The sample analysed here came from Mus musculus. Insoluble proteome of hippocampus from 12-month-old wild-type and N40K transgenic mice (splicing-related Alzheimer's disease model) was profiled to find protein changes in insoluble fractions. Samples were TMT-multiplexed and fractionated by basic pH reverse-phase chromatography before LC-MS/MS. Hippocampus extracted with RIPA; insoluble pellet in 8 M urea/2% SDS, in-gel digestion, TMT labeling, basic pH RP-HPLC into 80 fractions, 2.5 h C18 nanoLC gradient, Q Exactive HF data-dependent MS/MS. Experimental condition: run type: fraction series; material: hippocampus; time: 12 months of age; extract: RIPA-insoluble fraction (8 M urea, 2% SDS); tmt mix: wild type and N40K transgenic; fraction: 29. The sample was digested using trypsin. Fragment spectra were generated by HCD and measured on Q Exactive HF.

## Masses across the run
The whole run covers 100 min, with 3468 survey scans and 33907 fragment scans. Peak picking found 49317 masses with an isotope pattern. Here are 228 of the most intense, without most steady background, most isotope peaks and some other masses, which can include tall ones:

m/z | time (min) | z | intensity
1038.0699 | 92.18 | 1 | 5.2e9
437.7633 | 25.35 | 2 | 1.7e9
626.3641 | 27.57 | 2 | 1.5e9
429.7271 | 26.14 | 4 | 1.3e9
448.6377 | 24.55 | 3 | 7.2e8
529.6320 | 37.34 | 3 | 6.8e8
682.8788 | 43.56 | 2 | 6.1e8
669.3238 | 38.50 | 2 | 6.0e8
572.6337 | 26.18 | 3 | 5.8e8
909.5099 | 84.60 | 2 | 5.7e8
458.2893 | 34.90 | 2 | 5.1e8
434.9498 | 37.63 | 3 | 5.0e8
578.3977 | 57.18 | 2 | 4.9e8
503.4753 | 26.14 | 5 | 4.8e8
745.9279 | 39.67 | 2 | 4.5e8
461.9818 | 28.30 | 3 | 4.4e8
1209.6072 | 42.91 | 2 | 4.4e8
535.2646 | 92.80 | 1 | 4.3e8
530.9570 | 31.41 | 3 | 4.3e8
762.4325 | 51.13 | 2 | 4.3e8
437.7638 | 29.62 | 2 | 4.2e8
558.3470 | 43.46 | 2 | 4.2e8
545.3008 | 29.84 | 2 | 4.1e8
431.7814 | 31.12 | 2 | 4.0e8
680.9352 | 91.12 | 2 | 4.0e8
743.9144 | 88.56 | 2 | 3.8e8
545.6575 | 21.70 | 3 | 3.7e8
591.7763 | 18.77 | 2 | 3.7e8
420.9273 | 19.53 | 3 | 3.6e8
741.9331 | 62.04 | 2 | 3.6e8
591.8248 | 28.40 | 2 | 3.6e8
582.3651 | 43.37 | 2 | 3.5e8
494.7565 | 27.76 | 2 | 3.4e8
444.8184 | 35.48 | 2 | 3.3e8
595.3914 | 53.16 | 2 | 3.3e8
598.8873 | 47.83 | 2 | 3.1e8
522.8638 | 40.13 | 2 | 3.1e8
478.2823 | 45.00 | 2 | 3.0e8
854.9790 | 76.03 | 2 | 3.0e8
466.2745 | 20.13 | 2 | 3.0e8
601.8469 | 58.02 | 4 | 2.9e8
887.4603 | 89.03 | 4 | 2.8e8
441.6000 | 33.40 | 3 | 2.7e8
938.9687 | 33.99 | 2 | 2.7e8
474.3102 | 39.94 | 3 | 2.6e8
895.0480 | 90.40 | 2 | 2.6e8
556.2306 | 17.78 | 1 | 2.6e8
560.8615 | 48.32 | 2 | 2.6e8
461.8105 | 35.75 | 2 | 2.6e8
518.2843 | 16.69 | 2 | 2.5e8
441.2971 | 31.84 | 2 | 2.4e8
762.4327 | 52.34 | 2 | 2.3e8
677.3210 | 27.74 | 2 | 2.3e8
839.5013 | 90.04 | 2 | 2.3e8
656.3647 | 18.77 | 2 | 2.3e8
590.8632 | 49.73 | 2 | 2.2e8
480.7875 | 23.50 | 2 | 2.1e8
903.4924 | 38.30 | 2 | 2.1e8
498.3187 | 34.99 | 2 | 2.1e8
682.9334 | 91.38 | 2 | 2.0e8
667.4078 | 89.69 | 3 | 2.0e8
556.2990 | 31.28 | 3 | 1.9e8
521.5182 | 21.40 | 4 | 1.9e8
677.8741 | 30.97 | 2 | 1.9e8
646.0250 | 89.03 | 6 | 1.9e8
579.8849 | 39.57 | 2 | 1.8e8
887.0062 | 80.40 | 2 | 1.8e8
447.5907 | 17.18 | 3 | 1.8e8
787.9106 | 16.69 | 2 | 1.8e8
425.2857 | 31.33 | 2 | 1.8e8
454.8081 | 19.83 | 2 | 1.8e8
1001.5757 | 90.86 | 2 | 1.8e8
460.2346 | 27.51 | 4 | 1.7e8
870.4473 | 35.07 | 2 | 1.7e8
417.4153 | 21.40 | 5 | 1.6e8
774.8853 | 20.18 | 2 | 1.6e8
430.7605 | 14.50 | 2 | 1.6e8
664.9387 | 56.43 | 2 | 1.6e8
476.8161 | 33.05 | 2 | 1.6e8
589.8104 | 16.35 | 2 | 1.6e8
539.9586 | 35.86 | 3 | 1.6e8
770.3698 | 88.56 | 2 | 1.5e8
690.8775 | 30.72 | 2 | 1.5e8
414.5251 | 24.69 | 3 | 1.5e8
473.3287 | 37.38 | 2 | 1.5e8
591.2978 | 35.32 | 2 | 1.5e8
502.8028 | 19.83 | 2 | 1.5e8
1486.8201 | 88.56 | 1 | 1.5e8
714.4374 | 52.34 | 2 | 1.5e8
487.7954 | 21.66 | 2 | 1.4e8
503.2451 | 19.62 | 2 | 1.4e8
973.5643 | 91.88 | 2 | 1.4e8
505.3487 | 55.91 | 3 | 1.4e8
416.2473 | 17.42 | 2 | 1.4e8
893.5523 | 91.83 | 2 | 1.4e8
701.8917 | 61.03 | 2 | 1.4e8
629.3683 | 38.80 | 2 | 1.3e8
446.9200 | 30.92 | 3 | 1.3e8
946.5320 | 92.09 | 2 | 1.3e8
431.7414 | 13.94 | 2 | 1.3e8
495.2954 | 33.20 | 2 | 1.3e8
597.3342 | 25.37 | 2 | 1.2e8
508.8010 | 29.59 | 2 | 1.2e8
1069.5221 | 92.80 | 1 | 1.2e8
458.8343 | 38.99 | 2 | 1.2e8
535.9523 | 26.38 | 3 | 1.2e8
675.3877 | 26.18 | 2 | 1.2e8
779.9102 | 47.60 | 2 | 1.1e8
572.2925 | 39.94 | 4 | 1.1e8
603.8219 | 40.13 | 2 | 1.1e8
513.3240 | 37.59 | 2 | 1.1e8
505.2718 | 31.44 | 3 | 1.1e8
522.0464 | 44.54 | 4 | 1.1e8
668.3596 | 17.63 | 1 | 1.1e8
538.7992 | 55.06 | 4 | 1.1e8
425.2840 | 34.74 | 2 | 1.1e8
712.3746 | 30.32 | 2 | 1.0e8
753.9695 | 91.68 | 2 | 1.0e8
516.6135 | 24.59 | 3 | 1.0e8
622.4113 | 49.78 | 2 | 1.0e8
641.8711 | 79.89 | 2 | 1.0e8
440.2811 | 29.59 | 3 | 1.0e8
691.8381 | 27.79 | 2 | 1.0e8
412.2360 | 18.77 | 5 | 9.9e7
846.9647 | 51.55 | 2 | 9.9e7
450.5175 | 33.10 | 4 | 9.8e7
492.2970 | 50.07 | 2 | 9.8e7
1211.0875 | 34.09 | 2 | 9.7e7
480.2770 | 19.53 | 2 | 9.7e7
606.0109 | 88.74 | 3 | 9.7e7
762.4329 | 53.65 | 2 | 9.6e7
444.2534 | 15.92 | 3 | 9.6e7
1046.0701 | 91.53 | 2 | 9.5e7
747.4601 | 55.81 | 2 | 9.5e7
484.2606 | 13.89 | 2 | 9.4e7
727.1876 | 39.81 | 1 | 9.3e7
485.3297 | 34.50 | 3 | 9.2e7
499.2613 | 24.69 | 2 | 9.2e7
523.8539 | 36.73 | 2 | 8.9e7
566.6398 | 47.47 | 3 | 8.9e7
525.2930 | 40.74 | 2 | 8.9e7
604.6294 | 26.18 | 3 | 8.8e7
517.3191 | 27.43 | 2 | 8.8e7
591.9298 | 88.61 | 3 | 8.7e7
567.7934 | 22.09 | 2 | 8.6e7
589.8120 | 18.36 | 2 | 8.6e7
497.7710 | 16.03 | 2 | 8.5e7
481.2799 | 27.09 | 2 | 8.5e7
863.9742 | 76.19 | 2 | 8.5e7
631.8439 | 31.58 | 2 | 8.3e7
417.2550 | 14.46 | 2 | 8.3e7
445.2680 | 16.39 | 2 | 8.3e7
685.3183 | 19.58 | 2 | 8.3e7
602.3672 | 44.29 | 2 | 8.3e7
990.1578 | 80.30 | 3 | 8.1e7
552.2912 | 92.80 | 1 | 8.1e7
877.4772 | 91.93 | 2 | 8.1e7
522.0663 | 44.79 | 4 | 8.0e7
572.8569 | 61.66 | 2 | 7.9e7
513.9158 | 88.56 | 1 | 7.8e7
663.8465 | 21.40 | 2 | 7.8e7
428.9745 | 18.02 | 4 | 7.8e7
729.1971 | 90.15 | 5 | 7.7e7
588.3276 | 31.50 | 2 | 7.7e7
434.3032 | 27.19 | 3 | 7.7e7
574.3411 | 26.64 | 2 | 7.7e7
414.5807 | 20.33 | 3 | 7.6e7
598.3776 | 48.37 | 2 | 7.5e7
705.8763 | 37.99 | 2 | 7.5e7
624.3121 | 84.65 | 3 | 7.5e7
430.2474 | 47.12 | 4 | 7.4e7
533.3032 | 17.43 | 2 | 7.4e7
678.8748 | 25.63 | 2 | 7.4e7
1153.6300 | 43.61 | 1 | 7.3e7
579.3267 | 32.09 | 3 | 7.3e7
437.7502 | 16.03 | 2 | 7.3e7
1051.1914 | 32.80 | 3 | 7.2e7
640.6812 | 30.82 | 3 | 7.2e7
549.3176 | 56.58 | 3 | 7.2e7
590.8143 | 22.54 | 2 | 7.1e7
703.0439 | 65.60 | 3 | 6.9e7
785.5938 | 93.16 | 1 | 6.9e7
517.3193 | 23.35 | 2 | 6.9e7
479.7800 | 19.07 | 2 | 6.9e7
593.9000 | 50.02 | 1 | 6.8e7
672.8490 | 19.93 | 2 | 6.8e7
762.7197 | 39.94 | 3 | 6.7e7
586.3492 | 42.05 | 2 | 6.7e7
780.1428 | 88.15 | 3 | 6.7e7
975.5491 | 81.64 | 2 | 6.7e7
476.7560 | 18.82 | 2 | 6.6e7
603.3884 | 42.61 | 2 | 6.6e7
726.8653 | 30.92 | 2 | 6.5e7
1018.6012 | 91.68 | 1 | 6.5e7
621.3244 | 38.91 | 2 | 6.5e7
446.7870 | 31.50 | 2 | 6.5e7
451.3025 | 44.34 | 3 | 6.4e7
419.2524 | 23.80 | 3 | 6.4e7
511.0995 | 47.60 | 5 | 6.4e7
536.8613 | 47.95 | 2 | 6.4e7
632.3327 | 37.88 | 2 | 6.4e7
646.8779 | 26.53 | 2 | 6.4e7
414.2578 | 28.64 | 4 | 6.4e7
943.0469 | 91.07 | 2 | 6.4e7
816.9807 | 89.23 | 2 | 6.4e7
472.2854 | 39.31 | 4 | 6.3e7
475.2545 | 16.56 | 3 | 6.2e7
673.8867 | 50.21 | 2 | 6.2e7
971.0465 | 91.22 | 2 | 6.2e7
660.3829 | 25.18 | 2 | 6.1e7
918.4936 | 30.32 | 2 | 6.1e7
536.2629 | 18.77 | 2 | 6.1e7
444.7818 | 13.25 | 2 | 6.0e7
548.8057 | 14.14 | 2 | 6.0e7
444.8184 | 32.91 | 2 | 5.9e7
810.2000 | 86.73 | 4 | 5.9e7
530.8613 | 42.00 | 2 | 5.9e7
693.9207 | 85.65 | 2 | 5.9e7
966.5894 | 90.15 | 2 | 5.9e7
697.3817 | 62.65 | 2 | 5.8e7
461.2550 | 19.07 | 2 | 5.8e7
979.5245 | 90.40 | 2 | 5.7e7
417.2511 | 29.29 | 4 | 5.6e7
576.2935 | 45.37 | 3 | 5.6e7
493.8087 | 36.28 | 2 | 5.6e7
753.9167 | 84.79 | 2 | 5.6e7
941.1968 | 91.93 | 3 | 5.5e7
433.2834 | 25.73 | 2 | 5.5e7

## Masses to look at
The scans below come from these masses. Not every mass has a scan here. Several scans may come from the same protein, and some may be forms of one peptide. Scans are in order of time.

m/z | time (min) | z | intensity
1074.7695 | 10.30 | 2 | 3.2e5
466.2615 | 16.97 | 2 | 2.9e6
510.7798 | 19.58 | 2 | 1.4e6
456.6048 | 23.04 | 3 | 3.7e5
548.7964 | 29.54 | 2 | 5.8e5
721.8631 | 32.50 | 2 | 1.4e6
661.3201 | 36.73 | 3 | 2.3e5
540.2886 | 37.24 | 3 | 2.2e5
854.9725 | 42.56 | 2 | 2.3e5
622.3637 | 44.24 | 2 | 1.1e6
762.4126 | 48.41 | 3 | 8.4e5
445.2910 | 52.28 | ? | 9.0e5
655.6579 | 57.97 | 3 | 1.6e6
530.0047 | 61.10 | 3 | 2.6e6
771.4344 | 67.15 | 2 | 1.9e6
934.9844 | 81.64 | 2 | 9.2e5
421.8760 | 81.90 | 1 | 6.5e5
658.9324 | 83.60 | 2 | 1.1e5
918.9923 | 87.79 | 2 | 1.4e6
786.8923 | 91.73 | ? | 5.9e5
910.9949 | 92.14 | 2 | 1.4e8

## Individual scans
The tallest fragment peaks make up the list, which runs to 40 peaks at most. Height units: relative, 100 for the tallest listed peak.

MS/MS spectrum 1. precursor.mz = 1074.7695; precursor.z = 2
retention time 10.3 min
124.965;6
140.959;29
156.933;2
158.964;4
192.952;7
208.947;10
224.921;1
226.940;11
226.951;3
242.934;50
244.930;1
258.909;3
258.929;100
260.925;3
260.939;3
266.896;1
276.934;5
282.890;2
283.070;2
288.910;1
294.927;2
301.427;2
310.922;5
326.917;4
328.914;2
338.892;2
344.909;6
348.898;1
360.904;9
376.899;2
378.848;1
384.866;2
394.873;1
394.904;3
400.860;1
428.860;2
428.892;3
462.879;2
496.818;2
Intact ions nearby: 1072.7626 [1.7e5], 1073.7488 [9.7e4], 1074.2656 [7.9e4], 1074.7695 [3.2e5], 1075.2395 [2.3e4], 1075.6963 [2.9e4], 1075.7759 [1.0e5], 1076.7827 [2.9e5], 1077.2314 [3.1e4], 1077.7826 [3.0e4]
Peak identities: none made
Interpretation: no peptide assigned

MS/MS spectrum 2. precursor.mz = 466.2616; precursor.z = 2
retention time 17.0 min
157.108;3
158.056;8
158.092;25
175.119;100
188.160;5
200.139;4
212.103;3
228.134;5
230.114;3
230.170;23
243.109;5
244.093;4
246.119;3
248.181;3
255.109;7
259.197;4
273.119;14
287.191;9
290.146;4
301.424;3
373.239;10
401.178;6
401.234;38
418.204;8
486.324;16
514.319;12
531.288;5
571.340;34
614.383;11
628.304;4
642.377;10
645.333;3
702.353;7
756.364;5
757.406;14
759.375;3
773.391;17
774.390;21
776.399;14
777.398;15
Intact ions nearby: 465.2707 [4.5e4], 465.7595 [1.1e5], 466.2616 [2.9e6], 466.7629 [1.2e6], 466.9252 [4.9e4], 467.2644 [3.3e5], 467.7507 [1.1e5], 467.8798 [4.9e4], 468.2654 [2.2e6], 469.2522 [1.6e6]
Peak identities:
175.119 y(1)
290.146 y(2)
418.204 y(4)
531.288 y(5)
645.333 y(6)
287.191 b(1)
401.234 b(2)
514.319 b(3)
571.340 b(4)
642.377 b(5)
757.406 b(6)
157.108 y(1)-18
158.092 y(1)-17
273.119 y(2)-17
401.178 y(4)-17
628.304 y(6)-17
259.197 a(1)
373.239 a(2)
486.324 a(3)
614.383 a(5)
200.139 internal NL-28
228.134 internal NL
244.093 internal GAD
230.170 whole tag
Interpretation: [TMT6plex]-GNLGADR 0.99

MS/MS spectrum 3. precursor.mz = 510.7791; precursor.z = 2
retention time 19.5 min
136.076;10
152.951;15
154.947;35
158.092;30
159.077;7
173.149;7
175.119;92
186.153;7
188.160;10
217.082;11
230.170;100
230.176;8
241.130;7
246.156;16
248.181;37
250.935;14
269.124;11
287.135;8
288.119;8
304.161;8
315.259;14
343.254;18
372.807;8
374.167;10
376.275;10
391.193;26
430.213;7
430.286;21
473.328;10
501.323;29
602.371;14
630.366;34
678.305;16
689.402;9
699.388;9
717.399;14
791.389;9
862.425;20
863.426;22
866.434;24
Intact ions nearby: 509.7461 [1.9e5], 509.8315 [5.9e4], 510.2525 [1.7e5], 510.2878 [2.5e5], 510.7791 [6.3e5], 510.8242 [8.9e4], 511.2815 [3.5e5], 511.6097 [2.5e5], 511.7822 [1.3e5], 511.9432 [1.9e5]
Peak identities:
175.119 y(1)
304.161 y(2)
391.193 y(3)
678.305 y(6)
343.254 b(1)
430.286 b(2)
501.323 b(3)
630.366 b(4)
717.399 b(5)
158.092 y(1)-17
287.135 y(2)-17
374.167 y(3)-17
699.388 b(5)-18
315.259 a(1)
473.328 a(3)
602.371 a(4)
689.402 a(5)
159.077 internal SA
217.082 internal ES
288.119 internal SAE
230.170 whole tag
Interpretation: [TMT6plex]-LSAESER 0.99

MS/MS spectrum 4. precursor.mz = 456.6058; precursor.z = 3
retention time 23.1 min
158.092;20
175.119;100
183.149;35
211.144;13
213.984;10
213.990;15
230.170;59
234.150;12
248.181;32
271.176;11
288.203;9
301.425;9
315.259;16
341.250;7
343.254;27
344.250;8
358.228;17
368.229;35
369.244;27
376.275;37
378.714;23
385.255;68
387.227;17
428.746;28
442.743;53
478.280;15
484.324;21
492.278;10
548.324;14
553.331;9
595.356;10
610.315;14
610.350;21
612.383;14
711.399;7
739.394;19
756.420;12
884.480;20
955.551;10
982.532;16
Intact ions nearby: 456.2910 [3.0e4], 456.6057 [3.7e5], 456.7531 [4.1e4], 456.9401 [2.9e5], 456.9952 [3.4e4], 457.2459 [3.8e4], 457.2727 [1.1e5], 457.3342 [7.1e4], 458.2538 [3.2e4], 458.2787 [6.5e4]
Peak identities:
175.119 y(1)
288.203 y(2)
385.255 y(3)
484.324 y(4)
612.383 y(5)
982.532 y(9)
756.420 b(5)
378.714 b(5)(2+)
884.480 b(6)
442.743 b(6)(2+)
492.278 b(7)(2+)
158.092 y(1)-17
271.176 y(2)-17
368.229 y(3)-17
234.150 y(4)-17(2+)
595.356 y(5)-17
553.331 b(3)-17
610.350 b(4)-17
739.394 b(5)-17
183.149 internal PI-28
211.144 internal PI
230.170 whole tag
Interpretation: [TMT6plex]-RPSGEQVPIR 0.99

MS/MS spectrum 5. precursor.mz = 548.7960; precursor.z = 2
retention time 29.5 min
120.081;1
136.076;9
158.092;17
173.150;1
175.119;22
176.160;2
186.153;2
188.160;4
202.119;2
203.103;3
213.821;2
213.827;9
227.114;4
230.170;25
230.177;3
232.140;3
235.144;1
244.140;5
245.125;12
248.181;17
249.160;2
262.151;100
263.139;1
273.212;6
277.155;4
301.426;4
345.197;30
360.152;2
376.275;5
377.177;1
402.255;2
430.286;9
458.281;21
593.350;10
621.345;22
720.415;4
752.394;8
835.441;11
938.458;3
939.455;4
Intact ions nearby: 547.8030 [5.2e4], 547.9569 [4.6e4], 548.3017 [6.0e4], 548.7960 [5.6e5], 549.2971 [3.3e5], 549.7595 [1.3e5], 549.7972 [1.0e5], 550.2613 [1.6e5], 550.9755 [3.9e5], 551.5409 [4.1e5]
Peak identities:
175.119 y(1)
262.151 y(2)
377.177 y(3)
752.394 y(6)
345.197 b(1)
458.281 b(2)
621.345 b(3)
720.415 b(4)
835.441 b(5)
158.092 y(1)-17
244.140 y(2)-18
245.125 y(2)-17
360.152 y(3)-17
430.286 a(2)
593.350 a(3)
235.144 internal YV-28
249.160 internal LY-28
263.139 internal YV
277.155 internal LY
136.076 imm. Y
230.170 whole tag
Interpretation: [TMT6plex]-DLYVDSR 0.99

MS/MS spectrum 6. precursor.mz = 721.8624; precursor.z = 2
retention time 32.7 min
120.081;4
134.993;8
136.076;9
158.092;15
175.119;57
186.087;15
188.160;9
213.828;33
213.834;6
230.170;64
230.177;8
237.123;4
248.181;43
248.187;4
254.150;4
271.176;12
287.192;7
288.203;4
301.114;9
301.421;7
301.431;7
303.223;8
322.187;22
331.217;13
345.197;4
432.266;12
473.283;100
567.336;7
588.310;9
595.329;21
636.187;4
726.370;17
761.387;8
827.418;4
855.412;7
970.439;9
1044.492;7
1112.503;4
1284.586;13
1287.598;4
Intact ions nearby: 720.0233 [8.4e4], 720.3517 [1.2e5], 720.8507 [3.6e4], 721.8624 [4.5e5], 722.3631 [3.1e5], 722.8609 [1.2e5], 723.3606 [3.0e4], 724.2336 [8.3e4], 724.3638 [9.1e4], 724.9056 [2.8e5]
Peak identities:
175.119 y(1)
288.203 y(2)
473.283 y(4)
588.310 y(5)
1112.503 y(9)
331.217 b(1)
432.266 b(2)
595.329 b(3)
726.370 b(4)
855.412 b(5)
970.439 b(6)
158.092 y(1)-17
271.176 y(2)-17
303.223 a(1)
567.336 a(3)
827.418 a(5)
186.087 internal GQ
301.114 internal DGQ
136.076 imm. Y
230.170 whole tag
Interpretation: [TMT6plex]-TTYMEDGQIR 0.99

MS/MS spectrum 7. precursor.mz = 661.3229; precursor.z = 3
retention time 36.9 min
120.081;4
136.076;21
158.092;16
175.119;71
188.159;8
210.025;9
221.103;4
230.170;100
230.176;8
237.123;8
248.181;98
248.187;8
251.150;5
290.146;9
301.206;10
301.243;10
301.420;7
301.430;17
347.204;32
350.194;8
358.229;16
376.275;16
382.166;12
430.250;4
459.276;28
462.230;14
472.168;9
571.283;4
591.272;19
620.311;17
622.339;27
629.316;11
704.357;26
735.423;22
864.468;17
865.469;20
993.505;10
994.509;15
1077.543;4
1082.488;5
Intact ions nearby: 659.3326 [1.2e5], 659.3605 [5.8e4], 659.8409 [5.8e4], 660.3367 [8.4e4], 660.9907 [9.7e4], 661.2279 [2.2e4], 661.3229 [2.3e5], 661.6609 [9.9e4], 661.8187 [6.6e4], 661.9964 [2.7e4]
Peak identities:
175.119 y(1)
347.204 y(3)
462.230 y(4)
591.272 y(5)
704.357 y(6)
358.229 b(1)
459.276 b(2)
622.339 b(3)
735.423 b(4)
864.468 b(5)
993.505 b(6)
158.092 y(1)-17
251.150 internal HL
136.076 imm. Y
230.170 whole tag
865.469 b(5)+i
994.509 b(6)+i
Interpretation: [TMT6plex]-QTYLEEM[Oxidation]HLEDATR as its M+1 isotope 0.95

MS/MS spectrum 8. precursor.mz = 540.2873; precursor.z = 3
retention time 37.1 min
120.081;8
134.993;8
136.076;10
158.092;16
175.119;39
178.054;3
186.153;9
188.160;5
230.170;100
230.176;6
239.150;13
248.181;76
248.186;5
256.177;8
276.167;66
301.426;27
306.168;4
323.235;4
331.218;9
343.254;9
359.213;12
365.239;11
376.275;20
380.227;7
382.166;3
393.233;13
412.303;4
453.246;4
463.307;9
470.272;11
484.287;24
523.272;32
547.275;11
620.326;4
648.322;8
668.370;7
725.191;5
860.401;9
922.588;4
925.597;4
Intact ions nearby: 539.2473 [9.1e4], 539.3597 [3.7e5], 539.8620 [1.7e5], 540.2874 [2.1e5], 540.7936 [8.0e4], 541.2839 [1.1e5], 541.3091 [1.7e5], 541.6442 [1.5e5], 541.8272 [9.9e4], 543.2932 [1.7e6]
Peak identities:
175.119 y(1)
276.167 y(2)
380.227 y(6)(2+)
359.213 b(1)
547.275 b(3)
648.322 b(4)
860.401 b(6)
158.092 y(1)-17
331.218 a(1)
620.326 a(4)
484.287 internal DVRI
230.170 whole tag
Interpretation: [TMT6plex]-EMGTPDVRIDTR 0.99

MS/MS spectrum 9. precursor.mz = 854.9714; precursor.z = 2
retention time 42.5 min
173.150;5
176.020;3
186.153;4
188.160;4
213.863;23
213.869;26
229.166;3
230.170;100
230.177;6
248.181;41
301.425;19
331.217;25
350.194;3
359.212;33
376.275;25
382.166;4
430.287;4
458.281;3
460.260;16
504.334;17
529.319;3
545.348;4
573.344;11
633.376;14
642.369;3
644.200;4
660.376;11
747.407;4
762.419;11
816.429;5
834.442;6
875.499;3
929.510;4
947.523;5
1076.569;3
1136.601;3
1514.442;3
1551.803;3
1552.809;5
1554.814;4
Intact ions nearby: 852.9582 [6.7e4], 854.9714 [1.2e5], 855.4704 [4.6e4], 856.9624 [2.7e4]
Peak identities:
376.275 y(1)
504.334 y(2)
633.376 y(3)
762.419 y(4)
875.499 y(5)
1136.601 y(8)
359.212 b(1)
460.260 b(2)
573.344 b(3)
660.376 b(4)
747.407 b(5)
834.442 b(6)
947.523 b(7)
1076.569 b(8)
642.369 b(4)-18
816.429 b(6)-18
929.510 b(7)-18
331.217 a(1)
545.348 a(3)
230.170 whole tag
Interpretation: [TMT6plex]-ETLSSSLEEQK[TMT6plex] 0.99

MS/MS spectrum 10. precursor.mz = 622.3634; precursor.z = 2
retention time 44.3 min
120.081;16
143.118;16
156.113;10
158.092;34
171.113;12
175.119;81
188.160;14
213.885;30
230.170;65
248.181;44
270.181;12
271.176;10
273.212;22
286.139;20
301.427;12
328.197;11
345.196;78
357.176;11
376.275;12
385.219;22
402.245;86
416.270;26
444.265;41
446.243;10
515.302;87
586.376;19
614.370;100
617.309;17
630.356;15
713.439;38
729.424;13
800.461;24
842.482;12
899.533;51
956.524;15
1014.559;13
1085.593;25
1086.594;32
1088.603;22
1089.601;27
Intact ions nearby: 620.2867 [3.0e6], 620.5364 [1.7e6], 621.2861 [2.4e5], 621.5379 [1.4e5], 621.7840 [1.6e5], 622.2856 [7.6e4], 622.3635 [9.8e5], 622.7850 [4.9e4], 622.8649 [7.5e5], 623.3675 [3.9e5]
Peak identities:
175.119 y(1)
402.245 y(4)
630.356 y(6)
729.424 y(7)
800.461 y(8)
899.533 y(9)
345.196 b(1)
444.265 b(2)
515.302 b(3)
614.370 b(4)
713.439 b(5)
842.482 b(6)
956.524 b(8)
158.092 y(1)-17
271.176 y(2)-17
328.197 y(3)-17
385.219 y(4)-17
416.270 a(2)
586.376 a(4)
143.118 internal VA-28
171.113 internal VA
270.181 internal VAV
286.139 internal VEG
357.176 internal EGGL
230.170 whole tag
Interpretation: [TMT6plex]-DVAVVEGGLR 0.99

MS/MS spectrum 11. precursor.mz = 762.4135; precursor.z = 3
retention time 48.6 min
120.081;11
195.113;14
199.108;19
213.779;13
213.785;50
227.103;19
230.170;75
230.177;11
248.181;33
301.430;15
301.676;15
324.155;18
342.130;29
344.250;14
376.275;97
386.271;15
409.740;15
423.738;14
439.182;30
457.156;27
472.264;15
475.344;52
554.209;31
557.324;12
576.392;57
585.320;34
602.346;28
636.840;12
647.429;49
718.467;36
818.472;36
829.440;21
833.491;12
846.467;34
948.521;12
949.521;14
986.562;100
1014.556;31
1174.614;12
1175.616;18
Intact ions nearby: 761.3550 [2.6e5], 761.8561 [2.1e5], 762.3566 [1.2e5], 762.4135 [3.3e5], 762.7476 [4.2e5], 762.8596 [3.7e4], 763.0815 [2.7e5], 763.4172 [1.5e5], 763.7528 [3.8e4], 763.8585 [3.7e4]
Peak identities:
376.275 y(1)
475.344 y(2)
576.392 y(3)
647.429 y(4)
718.467 y(5)
833.491 y(6)
948.521 y(7)
1174.614 y(9)
386.271 b(1)
602.346 b(3)
301.676 b(3)(2+)
846.467 b(5)
423.738 b(5)(2+)
472.264 b(6)(2+)
1014.556 b(7)
585.320 b(3)-17
829.440 b(5)-17
818.472 a(5)
986.562 a(7)
195.113 internal PP
199.108 internal EP-28
227.103 internal EP
324.155 internal PPE
342.130 internal PED
439.182 internal PPED
457.156 internal PEDD
554.209 internal PPEDD
120.081 imm. F
230.170 whole tag
1175.616 y(9)+i
Interpretation: [TMT6plex]-RSEPFPAPPEDDAATVK[TMT6plex] 0.99

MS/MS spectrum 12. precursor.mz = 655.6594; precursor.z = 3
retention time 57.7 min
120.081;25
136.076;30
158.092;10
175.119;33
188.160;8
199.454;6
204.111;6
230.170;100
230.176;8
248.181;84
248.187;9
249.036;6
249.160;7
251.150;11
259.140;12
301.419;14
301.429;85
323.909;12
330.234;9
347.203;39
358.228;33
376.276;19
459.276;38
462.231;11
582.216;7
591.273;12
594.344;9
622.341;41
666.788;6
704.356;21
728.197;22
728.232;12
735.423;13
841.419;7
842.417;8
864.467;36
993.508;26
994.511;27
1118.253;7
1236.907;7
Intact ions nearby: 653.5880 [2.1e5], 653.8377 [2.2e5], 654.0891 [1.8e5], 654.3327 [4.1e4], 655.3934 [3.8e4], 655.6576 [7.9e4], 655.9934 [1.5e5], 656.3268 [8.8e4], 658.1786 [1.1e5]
Peak identities:
175.119 y(1)
347.203 y(3)
462.231 y(4)
591.273 y(5)
704.356 y(6)
841.419 y(7)
358.228 b(1)
459.276 b(2)
622.341 b(3)
735.423 b(4)
864.467 b(5)
993.508 b(6)
158.092 y(1)-17
259.140 y(2)-17
330.234 a(1)
594.344 a(3)
251.150 internal HL
136.076 imm. Y
230.170 whole tag
842.417 y(7)+i
994.511 b(6)+i
Interpretation: [TMT6plex]-QTYLEEMHLEDATR 0.99

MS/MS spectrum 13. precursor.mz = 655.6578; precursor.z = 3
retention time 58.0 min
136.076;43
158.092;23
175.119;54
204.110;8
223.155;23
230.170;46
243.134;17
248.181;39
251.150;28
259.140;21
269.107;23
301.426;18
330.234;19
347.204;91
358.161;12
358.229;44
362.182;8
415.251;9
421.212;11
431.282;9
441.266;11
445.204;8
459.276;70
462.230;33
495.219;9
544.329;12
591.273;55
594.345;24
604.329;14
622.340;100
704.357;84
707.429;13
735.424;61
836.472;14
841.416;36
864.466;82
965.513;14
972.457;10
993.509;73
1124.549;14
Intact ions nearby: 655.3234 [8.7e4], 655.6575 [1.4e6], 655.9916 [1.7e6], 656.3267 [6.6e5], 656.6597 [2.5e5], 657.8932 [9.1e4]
Same precursor as scan 12 and at about the same time. Recurring here: that scan's b(5), b(6), y(1), y(3), y(4), y(5), y(6) and y(7).
Peak identities:
175.119 y(1)
347.204 y(3)
462.230 y(4)
591.273 y(5)
704.357 y(6)
841.416 y(7)
421.212 y(7)(2+)
972.457 y(8)
358.229 b(1)
459.276 b(2)
622.340 b(3)
735.424 b(4)
864.466 b(5)
993.509 b(6)
1124.549 b(7)
158.092 y(1)-17
259.140 y(2)-17
445.204 y(4)-17
441.266 b(2)-18
604.329 b(3)-18
330.234 a(1)
431.282 a(2)
594.345 a(3)
707.429 a(4)
836.472 a(5)
965.513 a(6)
223.155 internal HL-28
243.134 internal LE
251.150 internal HL
269.107 internal MH
358.161 internal LED
495.219 internal HLED
136.076 imm. Y
230.170 whole tag
Interpretation: [TMT6plex]-QTYLEEMHLEDATR 0.99

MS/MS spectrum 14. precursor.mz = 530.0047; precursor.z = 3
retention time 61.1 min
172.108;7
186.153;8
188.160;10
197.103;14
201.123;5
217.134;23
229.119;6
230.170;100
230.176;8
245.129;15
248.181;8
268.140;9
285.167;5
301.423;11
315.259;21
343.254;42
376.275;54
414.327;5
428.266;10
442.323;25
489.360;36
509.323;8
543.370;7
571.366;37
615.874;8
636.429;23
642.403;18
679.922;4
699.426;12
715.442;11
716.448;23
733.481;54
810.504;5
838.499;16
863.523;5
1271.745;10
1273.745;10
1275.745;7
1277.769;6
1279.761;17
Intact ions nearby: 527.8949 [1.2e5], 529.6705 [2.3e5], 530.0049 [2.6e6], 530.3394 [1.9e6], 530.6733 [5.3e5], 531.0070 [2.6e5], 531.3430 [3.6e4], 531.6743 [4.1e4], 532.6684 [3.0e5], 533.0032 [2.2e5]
Peak identities:
376.275 y(1)
489.360 y(2)
636.429 y(3)
733.481 y(4)
509.323 y(7)(2+)
343.254 b(1)
442.323 b(2)
571.366 b(3)
642.403 b(4)
699.426 b(5)
428.266 b(6)(2+)
716.448 y(4)-17
838.499 b(6)-17
315.259 a(1)
414.327 a(2)
543.370 a(3)
201.123 internal VE-28
217.134 internal PF-28
229.119 internal VE
245.129 internal PF
285.167 internal AGR
230.170 whole tag
Interpretation: [TMT6plex]-LVEAGRPFIK[TMT6plex] 0.99

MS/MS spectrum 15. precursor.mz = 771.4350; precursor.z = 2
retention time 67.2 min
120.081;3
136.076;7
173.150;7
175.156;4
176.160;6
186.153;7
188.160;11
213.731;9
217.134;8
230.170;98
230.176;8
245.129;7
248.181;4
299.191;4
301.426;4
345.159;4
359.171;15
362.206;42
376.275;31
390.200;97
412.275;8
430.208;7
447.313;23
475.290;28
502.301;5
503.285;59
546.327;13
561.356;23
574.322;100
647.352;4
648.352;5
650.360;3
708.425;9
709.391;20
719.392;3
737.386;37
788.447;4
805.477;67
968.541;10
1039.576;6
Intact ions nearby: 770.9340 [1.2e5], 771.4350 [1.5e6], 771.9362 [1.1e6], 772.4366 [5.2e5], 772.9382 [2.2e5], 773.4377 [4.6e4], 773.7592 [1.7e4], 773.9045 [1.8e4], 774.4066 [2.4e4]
Peak identities:
376.275 y(1)
447.313 y(2)
561.356 y(3)
708.425 y(4)
805.477 y(5)
968.541 y(6)
1039.576 y(7)
390.200 b(1)
503.285 b(2)
574.322 b(3)
737.386 b(4)
788.447 y(5)-17
362.206 a(1)
475.290 a(2)
546.327 a(3)
709.391 a(4)
217.134 internal PF-28
245.129 internal PF
359.171 internal PFN
430.208 internal PFNA
120.081 imm. F
136.076 imm. Y
230.170 whole tag
Interpretation: [TMT6plex]-C[Carbamidomethyl]IAYPFNAK[TMT6plex] 0.99

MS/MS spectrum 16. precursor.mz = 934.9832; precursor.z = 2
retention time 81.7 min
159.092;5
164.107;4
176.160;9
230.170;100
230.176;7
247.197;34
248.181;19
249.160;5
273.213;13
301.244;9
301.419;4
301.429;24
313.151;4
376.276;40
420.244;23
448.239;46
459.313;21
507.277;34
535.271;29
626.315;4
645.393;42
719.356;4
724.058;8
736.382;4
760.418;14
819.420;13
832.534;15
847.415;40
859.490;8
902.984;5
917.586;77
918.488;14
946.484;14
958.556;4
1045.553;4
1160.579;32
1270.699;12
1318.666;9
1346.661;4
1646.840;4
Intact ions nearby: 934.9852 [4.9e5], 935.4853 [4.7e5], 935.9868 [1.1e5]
Peak identities:
376.276 y(1)
448.239 b(1)
535.271 b(2)
719.356 b(4)
847.415 b(5)
946.484 b(6)
1045.553 b(7)
1160.579 b(8)
1346.661 b(9)
459.313 y(2)-64
645.393 y(3)-64
760.418 y(4)-64
859.490 y(5)-64
958.556 y(6)-64
1270.699 y(9)-64
420.244 a(1)
507.277 a(2)
819.420 a(5)
918.488 a(6)
1318.666 a(9)
902.984 p-64(2+)
313.151 internal PSQ
626.315 internal PSQVVD
159.092 imm. W
230.170 whole tag
Interpretation: [TMT6plex]-W[Dioxidation]SPSQVVDWM[Oxidation]K[TMT6plex] 0.90

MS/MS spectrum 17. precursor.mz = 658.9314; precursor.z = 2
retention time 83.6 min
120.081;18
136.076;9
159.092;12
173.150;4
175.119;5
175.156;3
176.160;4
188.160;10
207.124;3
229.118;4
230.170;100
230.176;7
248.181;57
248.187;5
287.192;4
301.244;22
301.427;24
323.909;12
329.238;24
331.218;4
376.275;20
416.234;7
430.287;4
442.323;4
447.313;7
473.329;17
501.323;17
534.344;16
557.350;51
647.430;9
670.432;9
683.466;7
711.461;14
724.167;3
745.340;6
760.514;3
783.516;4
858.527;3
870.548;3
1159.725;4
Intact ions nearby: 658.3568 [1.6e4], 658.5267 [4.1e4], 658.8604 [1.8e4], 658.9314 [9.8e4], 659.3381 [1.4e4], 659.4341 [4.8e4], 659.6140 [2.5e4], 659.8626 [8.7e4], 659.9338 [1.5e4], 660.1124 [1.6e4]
Peak identities:
376.275 y(1)
447.313 y(2)
534.344 y(3)
647.430 y(4)
760.514 y(5)
329.238 b(1)
442.323 b(2)
557.350 b(3)
670.432 b(4)
783.516 b(5)
870.548 b(6)
430.287 y(2)-17
301.244 a(1)
230.170 whole tag
Interpretation: [TMT6plex]-VIDIISAK[TMT6plex] 0.99

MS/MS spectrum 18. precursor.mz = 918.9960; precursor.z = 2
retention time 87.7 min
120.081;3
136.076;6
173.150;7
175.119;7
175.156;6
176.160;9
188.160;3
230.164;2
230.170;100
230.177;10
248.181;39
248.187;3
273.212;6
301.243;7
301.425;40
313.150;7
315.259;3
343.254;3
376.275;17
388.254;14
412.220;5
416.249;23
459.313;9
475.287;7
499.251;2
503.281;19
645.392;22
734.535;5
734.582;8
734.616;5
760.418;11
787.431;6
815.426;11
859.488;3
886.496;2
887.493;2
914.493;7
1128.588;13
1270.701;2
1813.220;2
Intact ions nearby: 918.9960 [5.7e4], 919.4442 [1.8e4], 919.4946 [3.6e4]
Relative to scan 16, the neutral mass is about 31.97 Da lighter. The peaks in common include that scan's y(1). Moved by the same mass: scan 16's b(5) to 815.426, b(6) to 914.493, b(8) to 1128.588.
Peak identities:
376.275 y(1)
416.249 b(1)
503.281 b(2)
815.426 b(5)
914.493 b(6)
1128.588 b(8)
459.313 y(2)-64
645.392 y(3)-64
760.418 y(4)-64
859.488 y(5)-64
1270.701 y(9)-64
388.254 a(1)
475.287 a(2)
787.431 a(5)
886.496 a(6)
313.150 internal PSQ
412.220 internal PSQV
230.170 whole tag
887.493 a(6)+i
Interpretation: [TMT6plex]-WSPSQVVDWM[Oxidation]K[TMT6plex] 0.90

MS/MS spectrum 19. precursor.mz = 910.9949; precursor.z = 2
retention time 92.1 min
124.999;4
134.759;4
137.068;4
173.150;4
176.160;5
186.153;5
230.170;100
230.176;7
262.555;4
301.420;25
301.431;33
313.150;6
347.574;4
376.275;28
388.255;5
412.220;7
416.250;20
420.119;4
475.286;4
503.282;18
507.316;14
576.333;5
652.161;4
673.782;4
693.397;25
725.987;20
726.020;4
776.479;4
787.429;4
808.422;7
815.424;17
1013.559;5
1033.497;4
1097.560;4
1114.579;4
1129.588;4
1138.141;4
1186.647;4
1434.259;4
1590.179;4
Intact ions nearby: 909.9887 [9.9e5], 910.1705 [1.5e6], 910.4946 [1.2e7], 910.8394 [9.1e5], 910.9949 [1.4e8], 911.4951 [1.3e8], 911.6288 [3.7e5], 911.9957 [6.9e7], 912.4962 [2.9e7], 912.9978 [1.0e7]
Compared with scan 18, this peptide measures about 16.00 Da lighter. The peaks in common include that scan's b(1), b(2), b(5) and y(1).
Peak identities:
376.275 y(1)
507.316 y(2)
693.397 y(3)
808.422 y(4)
416.250 b(1)
503.282 b(2)
815.424 b(5)
1013.559 b(7)
388.255 a(1)
475.286 a(2)
787.429 a(5)
313.150 internal PSQ
412.220 internal PSQV
230.170 whole tag
Interpretation: [TMT6plex]-WSPSQVVDWMK[TMT6plex] 0.99

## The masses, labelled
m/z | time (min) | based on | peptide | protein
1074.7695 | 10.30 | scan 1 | not assigned | -
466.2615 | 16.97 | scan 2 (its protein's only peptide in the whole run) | [TMT6plex]-GNLGADR | Fmnl1 (rests on one peptide)
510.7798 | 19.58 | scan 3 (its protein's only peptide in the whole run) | [TMT6plex]-LSAESER | Gemin5 (rests on one peptide)
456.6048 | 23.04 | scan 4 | [TMT6plex]-RPSGEQVPIR | Enpep
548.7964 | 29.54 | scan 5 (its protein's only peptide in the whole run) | [TMT6plex]-DLYVDSR | Kiaa0232 (rests on one peptide)
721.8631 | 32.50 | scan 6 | [TMT6plex]-TTYMEDGQIR | Enpep
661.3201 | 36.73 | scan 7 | [TMT6plex]-QTYLEEM[Oxidation]HLEDATR as its M+1 isotope | Arhgef33
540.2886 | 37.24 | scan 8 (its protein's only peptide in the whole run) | [TMT6plex]-EMGTPDVRIDTR | Rpl31 (rests on one peptide)
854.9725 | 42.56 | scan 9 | [TMT6plex]-ETLSSSLEEQK[TMT6plex] | Trip11
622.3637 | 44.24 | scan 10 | [TMT6plex]-DVAVVEGGLR | Skic2
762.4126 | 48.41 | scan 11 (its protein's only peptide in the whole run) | [TMT6plex]-RSEPFPAPPEDDAATVK[TMT6plex] | Katnb1 (rests on one peptide)
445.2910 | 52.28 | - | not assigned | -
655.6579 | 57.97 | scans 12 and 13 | [TMT6plex]-QTYLEEMHLEDATR | Arhgef33
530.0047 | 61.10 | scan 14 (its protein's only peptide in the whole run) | [TMT6plex]-LVEAGRPFIK[TMT6plex] | Acadsb (rests on one peptide)
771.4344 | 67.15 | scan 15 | [TMT6plex]-C[Carbamidomethyl]IAYPFNAK[TMT6plex] | Cadps2 (or a close relative)
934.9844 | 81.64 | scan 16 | [TMT6plex]-W[Dioxidation]SPSQVVDWM[Oxidation]K[TMT6plex] | Cnksr2
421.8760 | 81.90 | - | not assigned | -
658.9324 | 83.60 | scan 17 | [TMT6plex]-VIDIISAK[TMT6plex] | Trip11
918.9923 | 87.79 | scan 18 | [TMT6plex]-WSPSQVVDWM[Oxidation]K[TMT6plex] | Cnksr2
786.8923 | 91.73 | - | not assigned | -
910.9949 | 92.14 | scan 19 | [TMT6plex]-WSPSQVVDWMK[TMT6plex] | Cnksr2

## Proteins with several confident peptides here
- Scans 4 and 6: 2 peptides of Glutamyl aminopeptidase (Enpep, P16406). These scans cover residues 141-150 and 198-207 of its 945 residues.
- Scans 9 and 17: 2 peptides of Thyroid hormone receptor interactor 11 (Trip11, B2RY51). These scans cover residues 791-801 and 1119-1126 of its 1976 residues.